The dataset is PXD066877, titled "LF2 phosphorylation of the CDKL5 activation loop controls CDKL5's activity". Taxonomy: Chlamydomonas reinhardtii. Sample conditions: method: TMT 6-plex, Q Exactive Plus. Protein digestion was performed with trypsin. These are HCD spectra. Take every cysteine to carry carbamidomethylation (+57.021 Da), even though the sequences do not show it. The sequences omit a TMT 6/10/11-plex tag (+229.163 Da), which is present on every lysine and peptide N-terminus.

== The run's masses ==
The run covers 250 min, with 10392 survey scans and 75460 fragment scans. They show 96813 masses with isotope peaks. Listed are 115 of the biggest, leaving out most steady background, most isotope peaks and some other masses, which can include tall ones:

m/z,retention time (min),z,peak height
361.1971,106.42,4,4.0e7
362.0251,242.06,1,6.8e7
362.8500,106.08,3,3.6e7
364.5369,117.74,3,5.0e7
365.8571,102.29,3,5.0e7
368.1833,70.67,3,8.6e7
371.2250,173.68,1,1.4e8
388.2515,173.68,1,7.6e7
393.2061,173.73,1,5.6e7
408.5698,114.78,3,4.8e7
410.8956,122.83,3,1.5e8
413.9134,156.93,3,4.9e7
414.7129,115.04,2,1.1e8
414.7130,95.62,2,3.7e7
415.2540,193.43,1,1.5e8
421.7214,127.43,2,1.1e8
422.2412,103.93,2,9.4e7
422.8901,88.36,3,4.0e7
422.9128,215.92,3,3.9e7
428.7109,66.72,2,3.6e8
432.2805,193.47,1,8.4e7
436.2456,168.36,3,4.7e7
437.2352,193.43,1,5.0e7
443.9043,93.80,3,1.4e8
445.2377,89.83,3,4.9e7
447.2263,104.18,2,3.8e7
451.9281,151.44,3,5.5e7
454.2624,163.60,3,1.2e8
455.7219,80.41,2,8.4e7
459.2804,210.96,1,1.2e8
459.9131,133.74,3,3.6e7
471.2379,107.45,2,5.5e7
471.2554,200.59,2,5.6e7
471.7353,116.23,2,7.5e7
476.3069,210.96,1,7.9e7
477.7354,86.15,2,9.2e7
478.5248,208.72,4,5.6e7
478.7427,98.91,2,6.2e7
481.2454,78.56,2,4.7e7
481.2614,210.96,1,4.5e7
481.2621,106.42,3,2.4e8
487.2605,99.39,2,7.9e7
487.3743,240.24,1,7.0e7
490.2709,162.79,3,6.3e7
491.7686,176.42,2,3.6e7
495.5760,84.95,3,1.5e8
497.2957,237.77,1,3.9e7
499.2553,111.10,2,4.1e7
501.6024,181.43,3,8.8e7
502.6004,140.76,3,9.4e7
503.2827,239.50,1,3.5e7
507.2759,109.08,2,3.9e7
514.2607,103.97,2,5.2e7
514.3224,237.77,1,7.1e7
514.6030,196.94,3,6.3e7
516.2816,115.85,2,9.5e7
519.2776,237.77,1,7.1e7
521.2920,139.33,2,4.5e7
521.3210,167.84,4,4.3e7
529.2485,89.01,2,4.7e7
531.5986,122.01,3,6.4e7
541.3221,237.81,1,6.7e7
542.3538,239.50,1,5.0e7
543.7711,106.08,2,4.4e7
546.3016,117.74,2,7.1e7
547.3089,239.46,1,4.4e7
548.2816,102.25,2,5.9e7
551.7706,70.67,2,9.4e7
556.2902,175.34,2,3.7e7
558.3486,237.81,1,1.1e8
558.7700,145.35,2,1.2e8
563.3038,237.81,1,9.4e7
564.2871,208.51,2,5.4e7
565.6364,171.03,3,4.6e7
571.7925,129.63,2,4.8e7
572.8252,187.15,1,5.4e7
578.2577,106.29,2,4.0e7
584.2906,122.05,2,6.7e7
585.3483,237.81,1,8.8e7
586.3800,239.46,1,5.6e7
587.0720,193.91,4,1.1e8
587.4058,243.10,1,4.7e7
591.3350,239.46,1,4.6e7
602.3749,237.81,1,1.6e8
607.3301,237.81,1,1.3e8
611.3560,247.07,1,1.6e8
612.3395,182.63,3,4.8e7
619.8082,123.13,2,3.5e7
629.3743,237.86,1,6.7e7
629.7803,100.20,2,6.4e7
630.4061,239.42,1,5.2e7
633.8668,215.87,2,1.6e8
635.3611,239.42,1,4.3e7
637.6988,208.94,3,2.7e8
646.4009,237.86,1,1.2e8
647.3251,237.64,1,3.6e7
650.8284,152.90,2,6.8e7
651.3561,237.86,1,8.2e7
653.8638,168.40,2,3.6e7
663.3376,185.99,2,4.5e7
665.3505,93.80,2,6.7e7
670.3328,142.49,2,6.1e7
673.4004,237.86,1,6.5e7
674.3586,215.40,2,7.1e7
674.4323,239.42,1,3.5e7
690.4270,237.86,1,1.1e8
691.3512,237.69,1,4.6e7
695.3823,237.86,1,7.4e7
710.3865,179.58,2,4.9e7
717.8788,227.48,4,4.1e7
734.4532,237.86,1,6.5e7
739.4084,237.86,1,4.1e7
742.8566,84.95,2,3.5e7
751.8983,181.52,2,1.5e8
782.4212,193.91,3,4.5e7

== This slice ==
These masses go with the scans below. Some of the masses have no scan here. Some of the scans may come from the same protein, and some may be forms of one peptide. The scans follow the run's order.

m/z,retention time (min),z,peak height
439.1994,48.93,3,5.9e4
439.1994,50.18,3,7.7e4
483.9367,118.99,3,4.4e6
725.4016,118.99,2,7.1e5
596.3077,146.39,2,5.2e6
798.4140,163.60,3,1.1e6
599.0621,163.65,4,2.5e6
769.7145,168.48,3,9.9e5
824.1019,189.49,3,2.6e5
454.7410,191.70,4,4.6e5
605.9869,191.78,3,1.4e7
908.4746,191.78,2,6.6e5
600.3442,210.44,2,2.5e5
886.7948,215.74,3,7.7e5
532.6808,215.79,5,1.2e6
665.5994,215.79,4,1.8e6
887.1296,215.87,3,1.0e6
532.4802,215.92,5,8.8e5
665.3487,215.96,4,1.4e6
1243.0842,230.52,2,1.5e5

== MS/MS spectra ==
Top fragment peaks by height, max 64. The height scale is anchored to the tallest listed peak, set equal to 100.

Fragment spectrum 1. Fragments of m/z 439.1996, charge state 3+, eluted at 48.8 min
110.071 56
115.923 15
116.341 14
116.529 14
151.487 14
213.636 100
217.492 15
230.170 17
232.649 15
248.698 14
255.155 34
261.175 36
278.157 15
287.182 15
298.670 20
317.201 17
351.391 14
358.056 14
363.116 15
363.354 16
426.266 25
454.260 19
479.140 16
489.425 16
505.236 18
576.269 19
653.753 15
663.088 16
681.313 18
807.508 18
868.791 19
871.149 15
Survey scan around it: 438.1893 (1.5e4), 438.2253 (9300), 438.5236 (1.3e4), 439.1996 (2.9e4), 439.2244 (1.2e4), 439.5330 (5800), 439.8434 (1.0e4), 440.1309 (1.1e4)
Shortlist:
#1 SHTSASSS[+79.9663]SR 10%
#2 SHTSASS[+79.9663]SSR 5%
#3 SHTSASSSS[+79.9663]R 5%
#4 SHTSAS[+79.9663]SSSR 5%
Positional isomers that this scan does not fully resolve.
Source protein: Uncharacterized protein (CHLRE_08g361200v5, A0A2K3DGG9), if the peptide is right
What each peak is for the first candidate: 110.071 immonium H; 426.266 a2; 576.269 y6-H3PO4; 454.260 b2; 505.236 y5-H3PO4; 317.201 b1; 230.170 intact tag; 278.157 b3(2+)

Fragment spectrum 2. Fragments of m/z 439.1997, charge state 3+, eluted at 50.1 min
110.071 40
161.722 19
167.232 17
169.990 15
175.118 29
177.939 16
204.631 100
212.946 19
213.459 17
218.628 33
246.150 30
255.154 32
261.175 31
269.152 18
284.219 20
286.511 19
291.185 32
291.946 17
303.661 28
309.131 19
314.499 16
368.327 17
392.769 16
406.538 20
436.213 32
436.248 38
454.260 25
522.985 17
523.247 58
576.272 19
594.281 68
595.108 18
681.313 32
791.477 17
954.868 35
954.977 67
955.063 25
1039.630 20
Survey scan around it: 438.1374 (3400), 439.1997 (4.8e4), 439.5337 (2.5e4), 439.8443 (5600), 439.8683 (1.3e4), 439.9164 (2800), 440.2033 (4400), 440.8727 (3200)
Shortlist:
#1 S[+79.9663]HTSASSSSR 70%
#2 SHT[+79.9663]SASSSSR 25%
Positional isomers that this scan does not fully resolve.
Source protein: Uncharacterized protein (CHLRE_08g361200v5, A0A2K3DGG9)
What each peak is for the first candidate: 594.281 y6; 523.247 y5; 110.071 immonium H; 436.248 b2-H3PO4; 218.628 b2-H3PO4(2+); 681.313 y7; 436.213 y4; 175.118 y1; 406.538 precursor-H3PO4(3+); 309.131 b3-H2O(2+); 576.272 y6-H2O; 269.152 b3-H3PO4(2+)

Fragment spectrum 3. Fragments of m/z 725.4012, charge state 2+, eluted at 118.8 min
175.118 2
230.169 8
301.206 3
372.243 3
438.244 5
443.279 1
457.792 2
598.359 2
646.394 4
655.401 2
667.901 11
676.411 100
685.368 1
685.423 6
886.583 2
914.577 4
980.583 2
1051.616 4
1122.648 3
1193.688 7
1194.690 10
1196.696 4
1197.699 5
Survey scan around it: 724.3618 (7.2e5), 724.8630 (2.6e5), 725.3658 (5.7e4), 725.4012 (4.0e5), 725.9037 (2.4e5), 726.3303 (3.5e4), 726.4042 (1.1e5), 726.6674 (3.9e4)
Shortlist:
#1 AAANKPPS[+79.9663]R 99%
Source protein: adenylate kinase (CHLRE_12g519950v5, A0A2K3D425)
What each peak is: 676.411 precursor-H3PO4(2+); 230.169 intact tag; 438.244 y4-H3PO4; 914.577 b5; 1051.616 y8-H3PO4; 301.206 b1; 372.243 b2; 175.118 y1; 457.792 b5(2+); 886.583 a5; 980.583 y7-H3PO4; 443.279 b3

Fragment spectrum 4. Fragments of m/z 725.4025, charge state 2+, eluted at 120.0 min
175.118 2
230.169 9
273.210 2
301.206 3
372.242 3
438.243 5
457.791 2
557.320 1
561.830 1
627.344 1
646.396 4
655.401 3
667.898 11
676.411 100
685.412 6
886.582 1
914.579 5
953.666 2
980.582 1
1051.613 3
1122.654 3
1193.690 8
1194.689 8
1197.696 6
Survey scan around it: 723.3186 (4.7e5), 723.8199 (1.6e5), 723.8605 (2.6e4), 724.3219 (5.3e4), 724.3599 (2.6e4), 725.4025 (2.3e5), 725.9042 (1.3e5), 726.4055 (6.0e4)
The same precursor as scan 3. The peaks in common include scan 3's b1, b2, b5, b5(2+) and y1.
Shortlist:
#1 AAANKPPS[+79.9663]R 99%
Source protein: adenylate kinase (CHLRE_12g519950v5, A0A2K3D425)
What each peak is: 676.411 precursor-H3PO4(2+); 230.169 intact tag; 914.579 b5; 438.243 y4-H3PO4; 301.206 b1; 1051.613 y8-H3PO4; 372.242 b2; 175.118 y1; 273.210 a1; 457.791 b5(2+); 886.582 a5; 557.320 b4; 980.582 y7-H3PO4

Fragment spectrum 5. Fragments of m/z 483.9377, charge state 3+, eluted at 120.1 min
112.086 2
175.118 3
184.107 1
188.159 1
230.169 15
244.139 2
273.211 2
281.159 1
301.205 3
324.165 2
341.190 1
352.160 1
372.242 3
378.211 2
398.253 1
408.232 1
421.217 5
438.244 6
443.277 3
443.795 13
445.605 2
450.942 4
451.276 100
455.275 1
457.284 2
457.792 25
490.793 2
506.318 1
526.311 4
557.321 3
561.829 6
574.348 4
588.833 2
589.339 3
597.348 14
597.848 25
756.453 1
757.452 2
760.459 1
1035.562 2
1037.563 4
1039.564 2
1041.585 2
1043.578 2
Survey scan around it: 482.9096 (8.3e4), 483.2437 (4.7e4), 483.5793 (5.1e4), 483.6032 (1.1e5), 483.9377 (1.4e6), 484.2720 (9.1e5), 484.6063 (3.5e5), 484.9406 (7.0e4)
Same neutral mass as scan 4, at another charge and at about the same time. The peaks in common include that scan's b1, b2, b4, b5(2+) and y1.
Shortlist:
#1 AAANKPPS[+79.9663]R 99%
Source protein: adenylate kinase (CHLRE_12g519950v5, A0A2K3D425)
What each peak is: 451.276 precursor-H3PO4(3+); 457.792 b5(2+); 230.169 intact tag; 438.244 y4-H3PO4; 526.311 y8-H3PO4(2+); 557.321 b4; 372.242 b2; 301.205 b1; 175.118 y1; 443.277 b3; 112.086 immonium R-NH3; 244.139 y2-H3PO4; 273.211 a1; 490.793 y7-H3PO4(2+); 506.318 b6(2+); 341.190 y3-H3PO4; 455.275 y6-H3PO4(2+); 398.253 y5-H3PO4(2+)

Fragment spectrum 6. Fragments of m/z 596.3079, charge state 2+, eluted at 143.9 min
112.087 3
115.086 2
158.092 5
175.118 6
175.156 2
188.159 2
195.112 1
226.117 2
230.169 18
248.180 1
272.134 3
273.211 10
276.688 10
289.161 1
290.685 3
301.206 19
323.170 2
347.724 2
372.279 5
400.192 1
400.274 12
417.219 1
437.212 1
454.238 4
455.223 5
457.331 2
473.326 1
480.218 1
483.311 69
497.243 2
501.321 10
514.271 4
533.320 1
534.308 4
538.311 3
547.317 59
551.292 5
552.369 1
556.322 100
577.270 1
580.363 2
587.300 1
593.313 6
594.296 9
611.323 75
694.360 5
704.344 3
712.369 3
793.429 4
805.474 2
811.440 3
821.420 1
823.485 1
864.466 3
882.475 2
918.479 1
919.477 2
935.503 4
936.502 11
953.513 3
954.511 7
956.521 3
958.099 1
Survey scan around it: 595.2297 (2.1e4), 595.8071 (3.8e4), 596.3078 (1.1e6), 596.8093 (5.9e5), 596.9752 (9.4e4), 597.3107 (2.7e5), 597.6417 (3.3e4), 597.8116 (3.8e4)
Shortlist:
#1 AVT[+79.9663]PPQGGR 99%
Source protein: adenylate kinase (CHLRE_12g519950v5, A0A2K3D425)
What each peak is: 611.323 y6; 483.311 b3-H3PO4; 547.317 precursor-H3PO4(2+); 301.206 b1; 230.169 intact tag; 400.274 b2; 273.211 a1; 594.296 y6-NH3; 175.118 y1; 372.279 a2; 158.092 y1-NH3; 694.360 y7-H3PO4; 514.271 y5; 793.429 y8-H3PO4; 112.087 immonium R-NH3; 272.134 y3-NH3; 226.117 internal PQ; 580.363 b4-H3PO4; 497.243 y5-NH3; 805.474 b6-H3PO4; 323.170 internal PPQ; 437.212 internal PPQGG; 587.300 precursor-H2O(2+); 289.161 y3; 195.112 internal PP; 400.192 y4-NH3; 417.219 y4

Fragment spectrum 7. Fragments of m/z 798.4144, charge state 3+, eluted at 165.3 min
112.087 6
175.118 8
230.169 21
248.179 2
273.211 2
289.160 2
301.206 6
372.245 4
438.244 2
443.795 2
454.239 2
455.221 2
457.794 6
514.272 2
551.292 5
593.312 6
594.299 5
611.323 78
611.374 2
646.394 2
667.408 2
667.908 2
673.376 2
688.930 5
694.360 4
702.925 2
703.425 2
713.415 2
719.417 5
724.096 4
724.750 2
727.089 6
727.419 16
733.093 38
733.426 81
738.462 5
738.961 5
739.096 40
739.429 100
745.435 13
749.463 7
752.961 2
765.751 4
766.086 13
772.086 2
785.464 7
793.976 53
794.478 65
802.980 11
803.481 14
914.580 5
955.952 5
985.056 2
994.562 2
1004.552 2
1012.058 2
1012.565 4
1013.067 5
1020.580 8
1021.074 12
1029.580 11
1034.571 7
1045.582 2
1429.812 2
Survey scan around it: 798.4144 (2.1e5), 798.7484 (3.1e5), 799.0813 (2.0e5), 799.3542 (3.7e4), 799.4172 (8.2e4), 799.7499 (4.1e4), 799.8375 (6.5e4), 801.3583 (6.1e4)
Compared with scan 5, the neutral mass is about 943.43 Da heavier. Recurring here: scan 5's b1, b2, b5(2+) and y1.
Shortlist:
#1 AAANKPPS[+79.9663]RAVT[+79.9663]PPQGGR 99%
Source protein: adenylate kinase (CHLRE_12g519950v5, A0A2K3D425)
What each peak is: 611.323 y6; 230.169 intact tag; 175.118 y1; 301.206 b1; 112.087 immonium R-NH3; 457.794 b5(2+); 914.580 b5; 594.299 y6-NH3; 765.751 precursor-H3PO4(3+); 694.360 y7-H3PO4; 372.245 b2; 667.908 b9-H3PO4(2+)+i; 273.211 a1; 703.425 b10-H3PO4(2+)+i; 667.408 b9-H3PO4(2+); 289.160 y3; 514.272 y5; 702.925 b10-H3PO4(2+)

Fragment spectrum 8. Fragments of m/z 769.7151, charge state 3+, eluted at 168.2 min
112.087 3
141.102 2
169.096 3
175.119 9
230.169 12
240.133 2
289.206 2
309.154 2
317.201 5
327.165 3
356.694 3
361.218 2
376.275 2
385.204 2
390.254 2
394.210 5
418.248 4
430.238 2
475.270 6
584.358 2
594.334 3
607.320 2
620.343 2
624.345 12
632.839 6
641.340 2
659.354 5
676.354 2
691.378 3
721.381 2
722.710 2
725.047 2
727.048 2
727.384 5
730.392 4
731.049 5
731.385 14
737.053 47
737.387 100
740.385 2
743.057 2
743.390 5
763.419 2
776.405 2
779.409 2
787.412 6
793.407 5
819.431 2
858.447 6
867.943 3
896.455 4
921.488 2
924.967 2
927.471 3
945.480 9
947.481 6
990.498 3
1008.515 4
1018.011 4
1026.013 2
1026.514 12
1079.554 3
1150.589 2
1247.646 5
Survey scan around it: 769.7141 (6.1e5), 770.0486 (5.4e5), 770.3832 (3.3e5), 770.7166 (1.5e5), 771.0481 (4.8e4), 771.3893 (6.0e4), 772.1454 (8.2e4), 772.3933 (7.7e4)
Shortlist:
#1 STGPSAGASPAASSARPPS[+79.9663]VSR 95%
Source protein: Uncharacterized protein (CHLRE_08g361200v5, A0A2K3DGG9)
What each peak is: 737.387 precursor-H3PO4(3+)+i; 737.053 precursor-H3PO4(3+); 624.345 y6-H3PO4; 230.169 intact tag; 945.480 b9; 175.119 y1; 858.447 b8; 787.412 b7; 475.270 b3; 632.839 y13-H3PO4(2+); 317.201 b1; 793.407 b16(2+); 659.354 b5; 418.248 b2; 1018.011 b21-H3PO4(2+); 730.392 b6; 896.455 y20-H3PO4(2+); 867.943 y19-H3PO4(2+); 112.087 immonium R-NH3; 927.471 b9-H2O; 169.096 internal PA; 327.165 internal ASPA; 740.385 y16-H3PO4(2+); 240.133 internal PAA; 641.340 b5-H2O; 676.354 y14-H3PO4(2+); 430.238 y4-H3PO4; 141.102 internal PA-CO; 390.254 a2; 289.206 a1; 361.218 y3; 924.967 b19-H3PO4(2+)

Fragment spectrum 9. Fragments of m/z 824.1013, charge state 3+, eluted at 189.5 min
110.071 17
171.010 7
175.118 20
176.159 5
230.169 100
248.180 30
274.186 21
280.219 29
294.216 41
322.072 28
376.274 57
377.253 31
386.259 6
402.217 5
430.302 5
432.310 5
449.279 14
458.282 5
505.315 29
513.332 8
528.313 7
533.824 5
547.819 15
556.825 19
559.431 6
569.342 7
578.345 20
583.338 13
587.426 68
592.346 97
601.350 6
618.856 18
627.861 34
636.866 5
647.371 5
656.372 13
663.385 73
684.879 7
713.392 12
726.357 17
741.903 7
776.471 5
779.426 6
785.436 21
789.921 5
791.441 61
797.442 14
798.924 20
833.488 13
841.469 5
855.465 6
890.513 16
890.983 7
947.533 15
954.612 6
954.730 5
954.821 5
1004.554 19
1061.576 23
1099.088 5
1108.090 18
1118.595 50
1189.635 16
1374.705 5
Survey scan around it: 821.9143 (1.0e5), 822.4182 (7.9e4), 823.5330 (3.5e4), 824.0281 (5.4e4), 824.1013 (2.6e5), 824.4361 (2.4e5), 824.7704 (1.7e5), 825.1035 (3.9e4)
Shortlist:
#1 SSGGAPGAGGGGGGGVPRRAGAFGAPR selected as M+3 90%
Source protein: Uncharacterized protein (CHLRE_01g045500v5, A0A2K3E7R0)
What each peak is: 230.169 intact tag; 627.861 y12(2+); 175.118 y1; 798.924 y18(2+); 656.372 y13(2+); 713.392 y15(2+); 741.903 y16(2+); 684.879 y14(2+)

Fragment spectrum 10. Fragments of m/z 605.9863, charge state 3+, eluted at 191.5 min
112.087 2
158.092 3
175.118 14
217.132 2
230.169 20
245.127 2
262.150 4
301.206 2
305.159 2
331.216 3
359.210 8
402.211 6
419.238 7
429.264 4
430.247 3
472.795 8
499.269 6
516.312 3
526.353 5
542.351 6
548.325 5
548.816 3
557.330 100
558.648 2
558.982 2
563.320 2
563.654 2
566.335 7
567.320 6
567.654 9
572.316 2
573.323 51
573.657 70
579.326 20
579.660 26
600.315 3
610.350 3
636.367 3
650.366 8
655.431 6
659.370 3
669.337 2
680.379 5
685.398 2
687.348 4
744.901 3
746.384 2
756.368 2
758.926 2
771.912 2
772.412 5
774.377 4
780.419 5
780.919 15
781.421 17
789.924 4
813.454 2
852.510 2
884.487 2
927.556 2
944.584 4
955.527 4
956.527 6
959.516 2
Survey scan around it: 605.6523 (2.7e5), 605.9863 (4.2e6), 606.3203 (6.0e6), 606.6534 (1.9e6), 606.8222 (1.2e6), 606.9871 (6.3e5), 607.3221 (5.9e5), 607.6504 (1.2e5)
Shortlist:
#1 EAS[+79.9663]TSSPAKPFR 95%
Source protein: Uncharacterized protein (CHLRE_17g723200v5, A0A2K3CQF5)
What each peak is: 573.657 precursor-H3PO4(3+)+i; 573.323 precursor-H3PO4(3+); 230.169 intact tag; 175.118 y1; 650.366 b9-H3PO4(2+); 359.210 b1; 472.795 y6(2+); 419.238 y3; 402.211 y3-NH3; 499.269 b3-H3PO4; 680.379 y11-H3PO4(2+); 526.353 internal PAK; 944.584 y6; 687.348 b5-H3PO4; 774.377 b6-H3PO4; 331.216 a1; 430.247 b2; 158.092 y1-NH3; 516.312 y7(2+); 610.350 y9(2+); 927.556 y6-NH3; 112.087 immonium R-NH3; 305.159 y2-NH3

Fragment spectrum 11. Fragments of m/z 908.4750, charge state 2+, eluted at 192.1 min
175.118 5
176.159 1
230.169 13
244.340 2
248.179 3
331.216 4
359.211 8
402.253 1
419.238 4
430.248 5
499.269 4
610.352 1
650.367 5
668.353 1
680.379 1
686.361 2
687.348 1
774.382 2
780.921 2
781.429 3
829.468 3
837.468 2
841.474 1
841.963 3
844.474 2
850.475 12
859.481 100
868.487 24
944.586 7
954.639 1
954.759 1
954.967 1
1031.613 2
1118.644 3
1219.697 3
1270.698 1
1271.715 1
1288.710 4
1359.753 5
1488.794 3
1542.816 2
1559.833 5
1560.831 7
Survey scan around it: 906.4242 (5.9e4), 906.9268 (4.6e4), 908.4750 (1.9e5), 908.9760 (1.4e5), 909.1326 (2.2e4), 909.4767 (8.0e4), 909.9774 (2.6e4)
The same neutral mass as scan 10, in a different charge state. Recurring here: that scan's b1, b2, y1, y3, y6 and y9(2+).
Shortlist:
#1 EAS[+79.9663]TSSPAKPFR 99%
Source protein: Uncharacterized protein (CHLRE_17g723200v5, A0A2K3CQF5)
What each peak is: 859.481 precursor-H3PO4(2+); 230.169 intact tag; 359.211 b1; 944.586 y6; 1359.753 y11-H3PO4; 650.367 b9-H3PO4(2+); 175.118 y1; 430.248 b2; 1288.710 y10-H3PO4; 331.216 a1; 499.269 b3-H3PO4; 419.238 y3; 1219.697 y9; 1118.644 y8; 774.382 b6-H3PO4; 1031.613 y7; 402.253 a2; 680.379 y11-H3PO4(2+); 610.352 y9(2+); 687.348 b5-H3PO4

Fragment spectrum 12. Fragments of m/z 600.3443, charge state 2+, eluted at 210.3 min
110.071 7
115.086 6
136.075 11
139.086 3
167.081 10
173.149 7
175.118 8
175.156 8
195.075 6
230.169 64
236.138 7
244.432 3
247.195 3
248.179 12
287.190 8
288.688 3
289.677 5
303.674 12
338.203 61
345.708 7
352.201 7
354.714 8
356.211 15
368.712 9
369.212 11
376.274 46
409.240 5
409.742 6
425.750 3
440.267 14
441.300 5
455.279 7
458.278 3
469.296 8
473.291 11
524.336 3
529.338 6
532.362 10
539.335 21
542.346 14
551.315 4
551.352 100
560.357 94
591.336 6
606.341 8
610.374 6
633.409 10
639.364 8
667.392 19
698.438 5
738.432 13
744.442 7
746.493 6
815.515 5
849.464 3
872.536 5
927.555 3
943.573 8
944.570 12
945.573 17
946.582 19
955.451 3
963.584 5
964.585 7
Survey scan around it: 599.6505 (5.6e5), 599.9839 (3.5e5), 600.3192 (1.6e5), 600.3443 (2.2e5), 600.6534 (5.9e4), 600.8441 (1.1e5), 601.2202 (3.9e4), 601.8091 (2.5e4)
Shortlist:
#1 GS[+79.9663]LTGVK 99%
Source protein: Protein kinase domain-containing protein (CHLRE_03g166750v5, A0A2K3DWR6)
What each peak is: 551.352 precursor-H3PO4(2+); 230.169 intact tag; 376.274 y1; 356.211 b2-H3PO4; 633.409 y4; 532.362 y3; 469.296 b3-H3PO4; 287.190 b1; 591.336 precursor-H2O(2+); 746.493 y5; 815.515 y6-H3PO4

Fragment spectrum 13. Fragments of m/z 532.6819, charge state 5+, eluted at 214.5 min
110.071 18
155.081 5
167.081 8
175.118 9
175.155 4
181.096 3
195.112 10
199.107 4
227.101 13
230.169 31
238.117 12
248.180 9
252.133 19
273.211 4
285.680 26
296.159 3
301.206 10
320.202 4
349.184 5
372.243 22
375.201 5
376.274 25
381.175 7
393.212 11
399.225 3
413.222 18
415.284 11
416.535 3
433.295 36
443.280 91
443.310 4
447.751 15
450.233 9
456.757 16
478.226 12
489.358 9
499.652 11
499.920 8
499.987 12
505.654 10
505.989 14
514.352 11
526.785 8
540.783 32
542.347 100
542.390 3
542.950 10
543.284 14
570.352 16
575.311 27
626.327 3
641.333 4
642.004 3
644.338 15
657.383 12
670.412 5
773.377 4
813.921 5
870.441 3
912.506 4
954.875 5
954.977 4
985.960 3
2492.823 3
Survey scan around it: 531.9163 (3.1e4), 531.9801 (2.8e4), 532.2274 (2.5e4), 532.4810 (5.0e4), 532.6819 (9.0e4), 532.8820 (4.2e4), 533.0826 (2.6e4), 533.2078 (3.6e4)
Shortlist:
#1 AAAVPPPTPPGPEPS[+79.9663]APSASHGK selected as M+1 90%
#2 AAAVPPPTPPGPEPSAPS[+79.9663]ASHGK selected as M+1 10%
Positional isomers that this scan does not fully resolve.
Source protein: adenylate kinase (CHLRE_12g519950v5, A0A2K3D425)
What each peak is for the first candidate: 542.347 b4; 443.280 b3; 433.295 y2; 230.169 intact tag; 575.311 y10-H3PO4(2+); 285.680 y3(2+); 376.274 y1; 372.243 b2; 252.133 internal PPG; 110.071 immonium H; 456.757 y7(2+); 570.352 y3; 447.751 y7-H2O(2+); 227.101 internal PE; 478.226 internal PPGPE; 657.383 y4; 393.212 internal PPPT; 514.352 a4; 415.284 a3; 301.206 b1; 195.112 internal PP; 450.233 internal PTPPG; 526.785 y9-H3PO4(2+); 381.175 internal PGPE; 813.921 y15-H3PO4(2+); 349.184 internal PPGP; 155.081 internal PG; 199.107 internal PT; 912.506 y7; 273.211 a1; 399.225 y6-H2O(2+); 296.159 internal PPT; 416.535 y10(3+); 181.096 internal PT-H2O

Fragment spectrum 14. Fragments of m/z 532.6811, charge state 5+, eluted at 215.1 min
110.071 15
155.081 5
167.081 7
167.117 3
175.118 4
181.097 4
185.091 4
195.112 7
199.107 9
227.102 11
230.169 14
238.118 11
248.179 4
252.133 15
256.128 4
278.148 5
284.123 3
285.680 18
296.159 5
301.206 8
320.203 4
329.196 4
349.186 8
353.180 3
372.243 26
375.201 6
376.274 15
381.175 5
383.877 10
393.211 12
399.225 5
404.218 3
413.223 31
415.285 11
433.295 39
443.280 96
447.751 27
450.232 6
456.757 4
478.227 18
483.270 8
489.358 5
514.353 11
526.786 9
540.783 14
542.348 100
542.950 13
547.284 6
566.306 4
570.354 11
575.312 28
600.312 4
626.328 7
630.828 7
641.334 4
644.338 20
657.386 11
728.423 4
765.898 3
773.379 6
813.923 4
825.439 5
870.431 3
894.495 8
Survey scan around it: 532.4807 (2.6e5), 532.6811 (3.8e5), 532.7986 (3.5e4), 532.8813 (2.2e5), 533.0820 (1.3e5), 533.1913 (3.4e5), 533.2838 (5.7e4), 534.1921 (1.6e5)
Shortlist:
#1 AAAVPPPTPPGPEPSAPS[+79.9663]ASHGK selected as M+1 98%
Source protein: adenylate kinase (CHLRE_12g519950v5, A0A2K3D425)
What each peak is: 542.348 b4; 443.280 b3; 433.295 y2; 575.312 y10-H3PO4(2+); 447.751 y7-H3PO4(2+); 372.243 b2; 478.227 internal PPGPE; 285.680 y3(2+); 252.133 internal PPG; 110.071 immonium H; 376.274 y1; 230.169 intact tag; 393.211 internal PPPT; 227.102 internal PE; 514.353 a4; 657.386 y4; 570.354 y3; 238.118 internal PSA-H2O; 415.285 a3; 199.107 internal PT; 526.786 y9-H3PO4(2+); 349.186 internal PPGP; 301.206 b1; 894.495 y7-H3PO4; 483.270 y8-H3PO4(2+); 195.112 internal PP; 167.081 internal PS-H2O; 450.232 internal PTPPG; 547.284 internal PPTPPG; 381.175 internal PGPE; 155.081 internal PG; 296.159 internal PPT; 278.148 internal PPT-H2O; 399.225 y6-H3PO4(2+); 728.423 y5; 185.091 internal PS; 256.128 internal PSA; 813.923 y15-H3PO4(2+); 181.097 internal PT-H2O; 329.196 y4(2+); 167.117 internal PP-CO; 284.123 internal GPE; 353.180 internal TPPG

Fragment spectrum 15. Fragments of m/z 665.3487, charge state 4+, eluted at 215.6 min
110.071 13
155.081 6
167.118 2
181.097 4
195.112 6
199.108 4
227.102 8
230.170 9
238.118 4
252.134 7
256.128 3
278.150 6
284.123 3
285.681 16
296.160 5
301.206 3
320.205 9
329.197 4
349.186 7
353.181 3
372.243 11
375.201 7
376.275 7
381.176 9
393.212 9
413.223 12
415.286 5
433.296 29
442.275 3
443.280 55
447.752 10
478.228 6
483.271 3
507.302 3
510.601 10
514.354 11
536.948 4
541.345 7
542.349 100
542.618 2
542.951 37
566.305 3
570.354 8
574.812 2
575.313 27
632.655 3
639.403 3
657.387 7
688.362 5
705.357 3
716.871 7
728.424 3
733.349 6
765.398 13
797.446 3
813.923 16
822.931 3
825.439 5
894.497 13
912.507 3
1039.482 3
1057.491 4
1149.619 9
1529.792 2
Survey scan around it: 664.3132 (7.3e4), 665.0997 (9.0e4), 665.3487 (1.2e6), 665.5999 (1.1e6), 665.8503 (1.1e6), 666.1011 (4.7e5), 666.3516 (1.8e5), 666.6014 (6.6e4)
Shortlist:
#1 AAAVPPPTPPGPEPSAPS[+79.9663]ASHGK 98%
Source protein: adenylate kinase (CHLRE_12g519950v5, A0A2K3D425)
What each peak is: 542.349 b4; 443.280 b3; 433.296 y2; 575.313 y10-H3PO4(2+); 285.681 y3(2+); 813.923 y15-H3PO4(2+); 765.398 y14-H3PO4(2+); 894.497 y7-H3PO4; 110.071 immonium H; 514.354 a4; 372.243 b2; 447.752 y7-H3PO4(2+); 381.176 internal PGPE; 393.212 internal PPPT; 230.170 intact tag; 1149.619 y10-H3PO4; 570.354 y3; 227.102 internal PE; 349.186 internal PPGP; 716.871 y13-H3PO4(2+); 376.275 y1; 657.387 y4; 252.134 internal PPG; 155.081 internal PG; 195.112 internal PP; 478.228 internal PPGPE; 278.150 internal PPT-H2O; 296.160 internal PPT; 415.286 a3; 688.362 y12-H3PO4(2+); 199.108 internal PT; 329.197 y4(2+); 181.097 internal PT-H2O; 238.118 internal PSA-H2O; 301.206 b1; 797.446 y6-H3PO4; 728.424 y5; 483.271 y8-H3PO4(2+); 256.128 internal PSA; 353.181 internal TPPG; 639.403 b5; 284.123 internal GPE; 1529.792 y14-H3PO4; 167.118 internal PP-CO

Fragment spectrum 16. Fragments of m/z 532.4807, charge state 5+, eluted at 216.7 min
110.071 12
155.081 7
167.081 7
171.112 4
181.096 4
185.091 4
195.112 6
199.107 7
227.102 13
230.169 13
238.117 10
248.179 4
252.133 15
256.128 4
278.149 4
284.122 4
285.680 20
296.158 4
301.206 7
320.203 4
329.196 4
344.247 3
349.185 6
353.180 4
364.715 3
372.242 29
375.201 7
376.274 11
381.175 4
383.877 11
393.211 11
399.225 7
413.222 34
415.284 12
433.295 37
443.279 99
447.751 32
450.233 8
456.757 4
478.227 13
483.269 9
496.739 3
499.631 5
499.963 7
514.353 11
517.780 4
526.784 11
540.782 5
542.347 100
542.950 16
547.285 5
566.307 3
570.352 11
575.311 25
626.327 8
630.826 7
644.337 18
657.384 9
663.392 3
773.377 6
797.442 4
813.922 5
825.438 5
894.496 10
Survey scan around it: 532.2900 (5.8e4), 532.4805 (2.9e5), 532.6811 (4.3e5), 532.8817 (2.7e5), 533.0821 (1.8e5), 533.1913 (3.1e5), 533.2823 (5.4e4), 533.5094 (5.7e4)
Same neutral mass as scan 15, in a different charge state. Shared peaks include scan 15's b3, b4, y1, y2, y3, y3(2+), y4 and y4(2+).
Shortlist:
#1 AAAVPPPTPPGPEPSAPS[+79.9663]ASHGK 99%
Source protein: adenylate kinase (CHLRE_12g519950v5, A0A2K3D425)
What each peak is: 542.347 b4; 443.279 b3; 433.295 y2; 447.751 y7-H3PO4(2+); 372.242 b2; 575.311 y10-H3PO4(2+); 285.680 y3(2+); 252.133 internal PPG; 230.169 intact tag; 478.227 internal PPGPE; 227.102 internal PE; 110.071 immonium H; 415.284 a3; 393.211 internal PPPT; 526.784 y9-H3PO4(2+); 570.352 y3; 514.353 a4; 376.274 y1; 238.117 internal PSA-H2O; 894.496 y7-H3PO4; 483.269 y8-H3PO4(2+); 657.384 y4; 450.233 internal PTPPG; 167.081 internal PS-H2O; 301.206 b1; 199.107 internal PT; 399.225 y6-H3PO4(2+); 155.081 internal PG; 349.185 internal PPGP; 195.112 internal PP; 547.285 internal PPTPPG; 813.922 y15-H3PO4(2+); 381.175 internal PGPE; 296.158 internal PPT; 181.096 internal PT-H2O; 278.149 internal PPT-H2O; 797.442 y6-H3PO4; 329.196 y4(2+); 185.091 internal PS; 171.112 internal AV; 284.122 internal GPE; 256.128 internal PSA; 353.180 internal TPPG; 496.739 y7(2+); 364.715 y5(2+); 344.247 a2

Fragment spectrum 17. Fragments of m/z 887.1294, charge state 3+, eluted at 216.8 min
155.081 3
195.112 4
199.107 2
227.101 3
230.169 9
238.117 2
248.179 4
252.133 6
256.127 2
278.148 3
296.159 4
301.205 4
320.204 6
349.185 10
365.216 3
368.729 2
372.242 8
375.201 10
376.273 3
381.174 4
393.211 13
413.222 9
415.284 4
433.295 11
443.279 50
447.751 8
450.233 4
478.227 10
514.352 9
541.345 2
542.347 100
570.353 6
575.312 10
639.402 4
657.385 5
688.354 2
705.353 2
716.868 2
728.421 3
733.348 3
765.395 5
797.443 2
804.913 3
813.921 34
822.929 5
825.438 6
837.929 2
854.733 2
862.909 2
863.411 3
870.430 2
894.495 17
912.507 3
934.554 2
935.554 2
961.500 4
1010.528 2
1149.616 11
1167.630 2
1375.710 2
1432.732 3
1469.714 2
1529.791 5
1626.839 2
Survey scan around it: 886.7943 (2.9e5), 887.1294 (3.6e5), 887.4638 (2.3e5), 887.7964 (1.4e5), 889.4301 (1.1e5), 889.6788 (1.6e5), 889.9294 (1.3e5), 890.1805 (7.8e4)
Shortlist:
#1 AAAVPPPTPPGPEPSAPS[+79.9663]ASHGK selected as M+1 95%
#2 AAAVPPPTPPGPEPS[+79.9663]APSASHGK selected as M+1 5%
Positional isomers that this scan does not fully resolve.
Source protein: adenylate kinase (CHLRE_12g519950v5, A0A2K3D425)
What each peak is for the first candidate: 542.347 b4; 443.279 b3; 813.921 y15-H3PO4(2+); 894.495 y7-H3PO4; 393.211 internal PPPT; 1149.616 y10-H3PO4; 433.295 y2; 478.227 internal PPGPE; 575.312 y10-H3PO4(2+); 349.185 internal PPGP; 230.169 intact tag; 514.352 a4; 372.242 b2; 447.751 y7-H3PO4(2+); 252.133 internal PPG; 570.353 y3; 657.385 y4; 765.395 y14-H3PO4(2+); 1529.791 y14-H3PO4; 296.159 internal PPT; 381.174 internal PGPE; 415.284 a3; 301.205 b1; 450.233 internal PTPPG; 961.500 y18-H3PO4(2+); 195.112 internal PP; 639.402 b5; 376.273 y1; 278.148 internal PPT-H2O; 863.411 y15(2+)+i; 1432.732 y13-H3PO4; 365.216 internal AVPP; 728.421 y5; 227.101 internal PE; 155.081 internal PG; 238.117 internal PSA-H2O; 1375.710 y12-H3PO4; 199.107 internal PT; 1626.839 y15-H3PO4; 862.909 y15(2+); 716.868 y13-H3PO4(2+); 797.443 y6-H3PO4; 935.554 b8+i; 688.354 y12-H3PO4(2+); 934.554 b8; 256.127 internal PSA

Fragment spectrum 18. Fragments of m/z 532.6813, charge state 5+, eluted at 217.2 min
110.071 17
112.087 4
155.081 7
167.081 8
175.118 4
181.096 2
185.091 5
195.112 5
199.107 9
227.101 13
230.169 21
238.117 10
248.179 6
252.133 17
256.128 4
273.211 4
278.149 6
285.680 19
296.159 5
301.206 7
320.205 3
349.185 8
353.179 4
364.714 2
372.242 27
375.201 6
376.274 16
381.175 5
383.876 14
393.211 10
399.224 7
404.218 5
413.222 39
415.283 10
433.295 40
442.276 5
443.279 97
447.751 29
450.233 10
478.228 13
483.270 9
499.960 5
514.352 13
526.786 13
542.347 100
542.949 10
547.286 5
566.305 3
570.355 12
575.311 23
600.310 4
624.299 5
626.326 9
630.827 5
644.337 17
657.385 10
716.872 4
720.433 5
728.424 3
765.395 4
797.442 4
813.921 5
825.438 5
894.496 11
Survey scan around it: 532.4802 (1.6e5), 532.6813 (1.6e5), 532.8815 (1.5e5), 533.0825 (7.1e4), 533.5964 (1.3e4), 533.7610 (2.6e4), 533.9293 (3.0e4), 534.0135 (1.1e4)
Shortlist:
#1 AAAVPPPTPPGPEPSAPS[+79.9663]ASHGK selected as M+1 99%
Source protein: adenylate kinase (CHLRE_12g519950v5, A0A2K3D425)
What each peak is: 542.347 b4; 443.279 b3; 433.295 y2; 447.751 y7-H3PO4(2+); 372.242 b2; 575.311 y10-H3PO4(2+); 230.169 intact tag; 285.680 y3(2+); 252.133 internal PPG; 110.071 immonium H; 376.274 y1; 478.228 internal PPGPE; 526.786 y9-H3PO4(2+); 227.101 internal PE; 514.352 a4; 570.355 y3; 894.496 y7-H3PO4; 657.385 y4; 238.117 internal PSA-H2O; 415.283 a3; 450.233 internal PTPPG; 393.211 internal PPPT; 199.107 internal PT; 483.270 y8-H3PO4(2+); 167.081 internal PS-H2O; 349.185 internal PPGP; 399.224 y6-H3PO4(2+); 301.206 b1; 155.081 internal PG; 278.149 internal PPT-H2O; 195.112 internal PP; 381.175 internal PGPE; 624.299 y10(2+); 296.159 internal PPT; 813.921 y15-H3PO4(2+); 185.091 internal PS; 547.286 internal PPTPPG; 273.211 a1; 716.872 y13-H3PO4(2+); 765.395 y14-H3PO4(2+); 797.442 y6-H3PO4; 256.128 internal PSA; 353.179 internal TPPG; 728.424 y5; 181.096 internal PT-H2O; 364.714 y5(2+)

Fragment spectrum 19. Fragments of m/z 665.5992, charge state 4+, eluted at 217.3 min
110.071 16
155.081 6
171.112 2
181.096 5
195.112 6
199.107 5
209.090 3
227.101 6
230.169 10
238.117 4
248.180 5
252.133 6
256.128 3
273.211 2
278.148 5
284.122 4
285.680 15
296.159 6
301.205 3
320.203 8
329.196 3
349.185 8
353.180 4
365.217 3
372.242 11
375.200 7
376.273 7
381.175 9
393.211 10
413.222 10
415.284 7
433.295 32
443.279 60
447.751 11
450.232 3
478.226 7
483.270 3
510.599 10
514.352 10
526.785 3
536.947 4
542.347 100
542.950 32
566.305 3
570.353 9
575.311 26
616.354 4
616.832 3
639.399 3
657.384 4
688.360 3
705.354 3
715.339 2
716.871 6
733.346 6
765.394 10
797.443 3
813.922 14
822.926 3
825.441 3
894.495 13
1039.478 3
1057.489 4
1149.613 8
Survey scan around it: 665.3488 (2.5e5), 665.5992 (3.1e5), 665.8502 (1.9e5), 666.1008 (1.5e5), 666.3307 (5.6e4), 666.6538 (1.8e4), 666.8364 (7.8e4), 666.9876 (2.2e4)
Shortlist:
#1 AAAVPPPTPPGPEPSAPS[+79.9663]ASHGK selected as M+1 99%
Source protein: adenylate kinase (CHLRE_12g519950v5, A0A2K3D425)
What each peak is: 542.347 b4; 443.279 b3; 433.295 y2; 575.311 y10-H3PO4(2+); 110.071 immonium H; 285.680 y3(2+); 813.922 y15-H3PO4(2+); 894.495 y7-H3PO4; 447.751 y7-H3PO4(2+); 372.242 b2; 230.169 intact tag; 393.211 internal PPPT; 514.352 a4; 765.394 y14-H3PO4(2+); 381.175 internal PGPE; 570.353 y3; 1149.613 y10-H3PO4; 349.185 internal PPGP; 478.226 internal PPGPE; 415.284 a3; 376.273 y1; 195.112 internal PP; 227.101 internal PE; 296.159 internal PPT; 252.133 internal PPG; 155.081 internal PG; 716.871 y13-H3PO4(2+); 181.096 internal PT-H2O; 278.148 internal PPT-H2O; 199.107 internal PT; 657.384 y4; 353.180 internal TPPG; 284.122 internal GPE; 238.117 internal PSA-H2O; 526.785 y9-H3PO4(2+); 688.360 y12-H3PO4(2+); 301.205 b1; 365.217 internal AVPP; 209.090 internal PE-H2O; 256.128 internal PSA; 329.196 y4(2+); 639.399 b5; 450.232 internal PTPPG; 483.270 y8-H3PO4(2+); 797.443 y6-H3PO4; 273.211 a1; 171.112 internal AV

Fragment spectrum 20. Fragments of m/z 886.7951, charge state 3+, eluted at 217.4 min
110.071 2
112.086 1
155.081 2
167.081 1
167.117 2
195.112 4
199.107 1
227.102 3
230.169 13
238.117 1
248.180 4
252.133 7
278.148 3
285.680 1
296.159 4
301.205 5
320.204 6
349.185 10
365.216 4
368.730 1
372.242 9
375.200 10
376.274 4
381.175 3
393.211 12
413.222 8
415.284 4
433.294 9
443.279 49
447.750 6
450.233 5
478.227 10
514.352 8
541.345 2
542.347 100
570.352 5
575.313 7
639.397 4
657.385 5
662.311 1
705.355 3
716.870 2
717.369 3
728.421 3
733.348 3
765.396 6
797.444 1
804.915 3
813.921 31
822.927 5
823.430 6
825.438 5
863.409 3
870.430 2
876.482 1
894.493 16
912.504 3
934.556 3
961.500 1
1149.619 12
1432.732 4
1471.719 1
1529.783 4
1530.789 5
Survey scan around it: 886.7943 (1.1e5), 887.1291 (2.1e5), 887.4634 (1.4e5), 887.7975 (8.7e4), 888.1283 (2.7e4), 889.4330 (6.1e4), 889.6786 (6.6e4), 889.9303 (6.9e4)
Same neutral mass as scan 15, at another charge, but 2 min later. Recurring here: that scan's b4, b5, y1, y2, y3, y3(2+), y4 and y5.
Shortlist:
#1 AAAVPPPTPPGPEPSAPS[+79.9663]ASHGK 90%
#2 AAAVPPPTPPGPEPS[+79.9663]APSASHGK 5%
Positional isomers that this scan does not fully resolve.
Source protein: adenylate kinase (CHLRE_12g519950v5, A0A2K3D425)
What each peak is for the first candidate: 542.347 b4; 443.279 b3; 813.921 y15-H3PO4(2+); 894.493 y7-H3PO4; 230.169 intact tag; 1149.619 y10-H3PO4; 393.211 internal PPPT; 478.227 internal PPGPE; 349.185 internal PPGP; 372.242 b2; 433.294 y2; 514.352 a4; 252.133 internal PPG; 575.313 y10-H3PO4(2+); 447.750 y7-H3PO4(2+); 765.396 y14-H3PO4(2+); 570.352 y3; 301.205 b1; 1530.789 y14-H3PO4+i; 450.233 internal PTPPG; 657.385 y4; 296.159 internal PPT; 376.274 y1; 1529.783 y14-H3PO4; 365.216 internal AVPP; 195.112 internal PP; 415.284 a3; 1432.732 y13-H3PO4; 639.397 b5; 227.102 internal PE; 278.148 internal PPT-H2O; 381.175 internal PGPE; 728.421 y5; 934.556 b8; 110.071 immonium H; 155.081 internal PG; 716.870 y13-H3PO4(2+); 167.117 internal PP-CO; 961.500 y18-H3PO4(2+); 285.680 y3(2+); 797.444 y6-H3PO4; 199.107 internal PT

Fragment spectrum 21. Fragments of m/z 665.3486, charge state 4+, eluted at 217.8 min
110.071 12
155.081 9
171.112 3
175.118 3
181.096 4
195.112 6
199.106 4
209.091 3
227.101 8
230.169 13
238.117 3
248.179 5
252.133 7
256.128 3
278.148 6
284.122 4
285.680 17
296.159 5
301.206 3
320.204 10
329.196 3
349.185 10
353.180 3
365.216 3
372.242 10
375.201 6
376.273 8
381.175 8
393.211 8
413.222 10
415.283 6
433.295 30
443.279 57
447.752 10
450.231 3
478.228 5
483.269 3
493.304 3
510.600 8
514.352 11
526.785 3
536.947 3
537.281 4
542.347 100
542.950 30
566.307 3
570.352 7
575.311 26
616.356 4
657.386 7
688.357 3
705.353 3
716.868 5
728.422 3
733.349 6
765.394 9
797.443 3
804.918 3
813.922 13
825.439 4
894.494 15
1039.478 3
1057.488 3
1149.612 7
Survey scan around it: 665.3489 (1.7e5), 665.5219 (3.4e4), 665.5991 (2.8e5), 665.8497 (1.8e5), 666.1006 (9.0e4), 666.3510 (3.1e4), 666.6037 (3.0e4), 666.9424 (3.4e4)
Same precursor as scan 15, but 2 min later. Shared peaks include scan 15's b4, y1, y2, y3, y3(2+), y4, y4(2+) and y5.
Shortlist:
#1 AAAVPPPTPPGPEPSAPS[+79.9663]ASHGK 99%
Source protein: adenylate kinase (CHLRE_12g519950v5, A0A2K3D425)
What each peak is: 542.347 b4; 443.279 b3; 433.295 y2; 575.311 y10-H3PO4(2+); 285.680 y3(2+); 894.494 y7-H3PO4; 230.169 intact tag; 813.922 y15-H3PO4(2+); 110.071 immonium H; 514.352 a4; 447.752 y7-H3PO4(2+); 349.185 internal PPGP; 372.242 b2; 765.394 y14-H3PO4(2+); 155.081 internal PG; 381.175 internal PGPE; 227.101 internal PE; 393.211 internal PPPT; 376.273 y1; 252.133 internal PPG; 1149.612 y10-H3PO4; 657.386 y4; 570.352 y3; 415.283 a3; 195.112 internal PP; 278.148 internal PPT-H2O; 716.868 y13-H3PO4(2+); 296.159 internal PPT; 478.228 internal PPGPE; 284.122 internal GPE; 181.096 internal PT-H2O; 199.106 internal PT; 353.180 internal TPPG; 238.117 internal PSA-H2O; 301.206 b1; 483.269 y8-H3PO4(2+); 688.357 y12-H3PO4(2+); 526.785 y9-H3PO4(2+); 256.128 internal PSA; 365.216 internal AVPP; 728.422 y5; 209.091 internal PE-H2O; 329.196 y4(2+); 797.443 y6-H3PO4; 450.231 internal PTPPG; 171.112 internal AV

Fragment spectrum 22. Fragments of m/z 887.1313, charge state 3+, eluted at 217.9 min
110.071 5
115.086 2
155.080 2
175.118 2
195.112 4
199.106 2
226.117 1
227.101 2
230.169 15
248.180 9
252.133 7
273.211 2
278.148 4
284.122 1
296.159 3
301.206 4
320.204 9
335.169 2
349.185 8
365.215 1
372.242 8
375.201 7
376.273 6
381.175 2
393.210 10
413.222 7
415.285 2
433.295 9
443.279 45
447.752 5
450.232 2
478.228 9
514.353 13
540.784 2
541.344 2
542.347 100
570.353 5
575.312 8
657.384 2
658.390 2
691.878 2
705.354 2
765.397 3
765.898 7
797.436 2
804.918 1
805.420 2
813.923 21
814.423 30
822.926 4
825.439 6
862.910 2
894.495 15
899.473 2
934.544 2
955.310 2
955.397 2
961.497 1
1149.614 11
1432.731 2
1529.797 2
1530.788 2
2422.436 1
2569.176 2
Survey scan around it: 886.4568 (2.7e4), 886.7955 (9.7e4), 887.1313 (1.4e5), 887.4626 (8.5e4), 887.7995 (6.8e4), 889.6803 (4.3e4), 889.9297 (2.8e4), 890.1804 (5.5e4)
Shortlist:
#1 AAAVPPPTPPGPEPSAPS[+79.9663]ASHGK selected as M+1 99%
Source protein: adenylate kinase (CHLRE_12g519950v5, A0A2K3D425)
What each peak is: 542.347 b4; 443.279 b3; 814.423 y15-H3PO4(2+)+i; 813.923 y15-H3PO4(2+); 230.169 intact tag; 894.495 y7-H3PO4; 514.353 a4; 1149.614 y10-H3PO4; 393.210 internal PPPT; 433.295 y2; 478.228 internal PPGPE; 349.185 internal PPGP; 575.312 y10-H3PO4(2+); 372.242 b2; 252.133 internal PPG; 765.898 y14-H3PO4(2+)+i; 376.273 y1; 570.353 y3; 110.071 immonium H; 447.752 y7-H3PO4(2+); 195.112 internal PP; 278.148 internal PPT-H2O; 301.206 b1; 296.159 internal PPT; 765.397 y14-H3PO4(2+); 450.232 internal PTPPG; 155.080 internal PG; 381.175 internal PGPE; 862.910 y15(2+); 658.390 y4+i; 1432.731 y13-H3PO4; 657.384 y4; 415.285 a3; 797.436 y6-H3PO4; 227.101 internal PE; 273.211 a1; 934.544 b8; 199.106 internal PT; 365.215 internal AVPP; 961.497 y18-H3PO4(2+); 284.122 internal GPE

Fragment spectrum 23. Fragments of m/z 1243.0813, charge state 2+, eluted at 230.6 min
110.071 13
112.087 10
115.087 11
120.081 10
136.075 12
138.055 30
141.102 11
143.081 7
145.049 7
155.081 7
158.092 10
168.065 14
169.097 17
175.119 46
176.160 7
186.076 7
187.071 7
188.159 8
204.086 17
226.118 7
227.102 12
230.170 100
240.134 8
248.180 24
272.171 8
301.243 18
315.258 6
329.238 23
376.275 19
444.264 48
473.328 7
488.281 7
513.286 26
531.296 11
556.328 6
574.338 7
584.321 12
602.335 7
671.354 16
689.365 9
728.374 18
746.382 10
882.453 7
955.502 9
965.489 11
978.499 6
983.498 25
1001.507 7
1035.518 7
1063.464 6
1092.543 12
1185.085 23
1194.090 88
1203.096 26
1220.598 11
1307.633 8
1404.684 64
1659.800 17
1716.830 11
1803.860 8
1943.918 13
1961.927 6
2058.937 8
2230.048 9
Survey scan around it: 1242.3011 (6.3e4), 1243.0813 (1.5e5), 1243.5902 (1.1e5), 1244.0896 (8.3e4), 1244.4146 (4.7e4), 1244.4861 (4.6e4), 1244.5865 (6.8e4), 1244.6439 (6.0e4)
Shortlist:
#1 VDSAS[+79.9663]GPGTPSGAGGGGASFAALER 80%
#2 VDSASGPGT[+79.9663]PSGAGGGGASFAALER 15%
Positional isomers that this scan does not fully resolve.
Source protein: Uncharacterized protein (CHLRE_17g723200v5, A0A2K3CQF5)
What each peak is for the first candidate: 230.170 intact tag; 1194.090 precursor-H3PO4(2+); 1404.684 y16; 444.264 b2; 175.119 y1; 513.286 b3-H2O; 983.498 b9-H3PO4; 329.238 b1; 301.243 a1; 728.374 b6-H3PO4; 1659.800 y19; 671.354 b5-H3PO4; 1943.918 y23-H3PO4; 584.321 b4-H2O; 1092.543 y12; 1220.598 y14; 531.296 b3; 1716.830 y20; 115.087 internal AA-CO; 120.081 immonium F; 158.092 y1-NH3; 112.087 immonium R-NH3; 689.365 y6-NH3; 2058.937 y24-H3PO4; 1307.633 y15; 882.453 b8-H3PO4; 602.335 b4; 143.081 internal AA; 1035.518 y11; 155.081 internal GP; 574.338 a4; 488.281 y4; 1063.464 b9-H2O; 978.499 y10

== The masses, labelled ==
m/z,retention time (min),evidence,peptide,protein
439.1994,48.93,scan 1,SHTSASSS[+79.9663]SR (only a guess),"Uncharacterized protein (A0A2K3DGG9), if the peptide is right"
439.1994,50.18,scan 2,S[+79.9663]HTSASSSSR (site uncertain),Uncharacterized protein (A0A2K3DGG9)
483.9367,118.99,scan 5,AAANKPPS[+79.9663]R,adenylate kinase (A0A2K3D425)
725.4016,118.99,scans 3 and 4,AAANKPPS[+79.9663]R,adenylate kinase (A0A2K3D425)
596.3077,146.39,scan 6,AVT[+79.9663]PPQGGR,adenylate kinase (A0A2K3D425)
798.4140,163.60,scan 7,AAANKPPS[+79.9663]RAVT[+79.9663]PPQGGR,adenylate kinase (A0A2K3D425)
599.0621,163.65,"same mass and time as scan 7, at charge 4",AAANKPPS[+79.9663]RAVT[+79.9663]PPQGGR,adenylate kinase (A0A2K3D425)
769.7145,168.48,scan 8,STGPSAGASPAASSARPPS[+79.9663]VSR,Uncharacterized protein (A0A2K3DGG9)
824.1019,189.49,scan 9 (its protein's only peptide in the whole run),SSGGAPGAGGGGGGGVPRRAGAFGAPR selected as M+3,Uncharacterized protein (A0A2K3E7R0) (rests on one peptide)
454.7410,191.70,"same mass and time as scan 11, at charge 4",EAS[+79.9663]TSSPAKPFR,Uncharacterized protein (A0A2K3CQF5)
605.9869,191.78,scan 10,EAS[+79.9663]TSSPAKPFR,Uncharacterized protein (A0A2K3CQF5)
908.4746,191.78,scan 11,EAS[+79.9663]TSSPAKPFR,Uncharacterized protein (A0A2K3CQF5)
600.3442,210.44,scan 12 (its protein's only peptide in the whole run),GS[+79.9663]LTGVK,Protein kinase domain-containing protein (A0A2K3DWR6) (rests on one peptide)
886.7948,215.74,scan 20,AAAVPPPTPPGPEPSAPS[+79.9663]ASHGK (site uncertain),adenylate kinase (A0A2K3D425)
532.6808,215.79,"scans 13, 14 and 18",AAAVPPPTPPGPEPSAPS[+79.9663]ASHGK selected as M+1,adenylate kinase (A0A2K3D425)
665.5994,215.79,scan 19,AAAVPPPTPPGPEPSAPS[+79.9663]ASHGK selected as M+1,adenylate kinase (A0A2K3D425)
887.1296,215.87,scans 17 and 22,AAAVPPPTPPGPEPSAPS[+79.9663]ASHGK selected as M+1,adenylate kinase (A0A2K3D425)
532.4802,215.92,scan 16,AAAVPPPTPPGPEPSAPS[+79.9663]ASHGK,adenylate kinase (A0A2K3D425)
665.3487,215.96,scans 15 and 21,AAAVPPPTPPGPEPSAPS[+79.9663]ASHGK,adenylate kinase (A0A2K3D425)
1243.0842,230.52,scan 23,VDSAS[+79.9663]GPGTPSGAGGGGASFAALER (site uncertain),Uncharacterized protein (A0A2K3CQF5)

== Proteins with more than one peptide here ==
- Scans 2 and 8: 2 peptides of Uncharacterized protein (CHLRE_08g361200v5, A0A2K3DGG9). These scans cover residues 7-28 and 55-64 of its 608 residues. Scan 1 may belong here too.
- Scans 3, 4, 5, 6, 7, 13, 14, 15, 16, 17, 18, 19, 20, 21 and 22: 4 peptides of adenylate kinase (CHLRE_12g519950v5, A0A2K3D425). These scans cover residues 1853-1870 and 2505-2527 of its 2540 residues.
- Scans 10, 11 and 23: 2 peptides of Uncharacterized protein (CHLRE_17g723200v5, A0A2K3CQF5). These scans cover residues 127-163 of its 443 residues.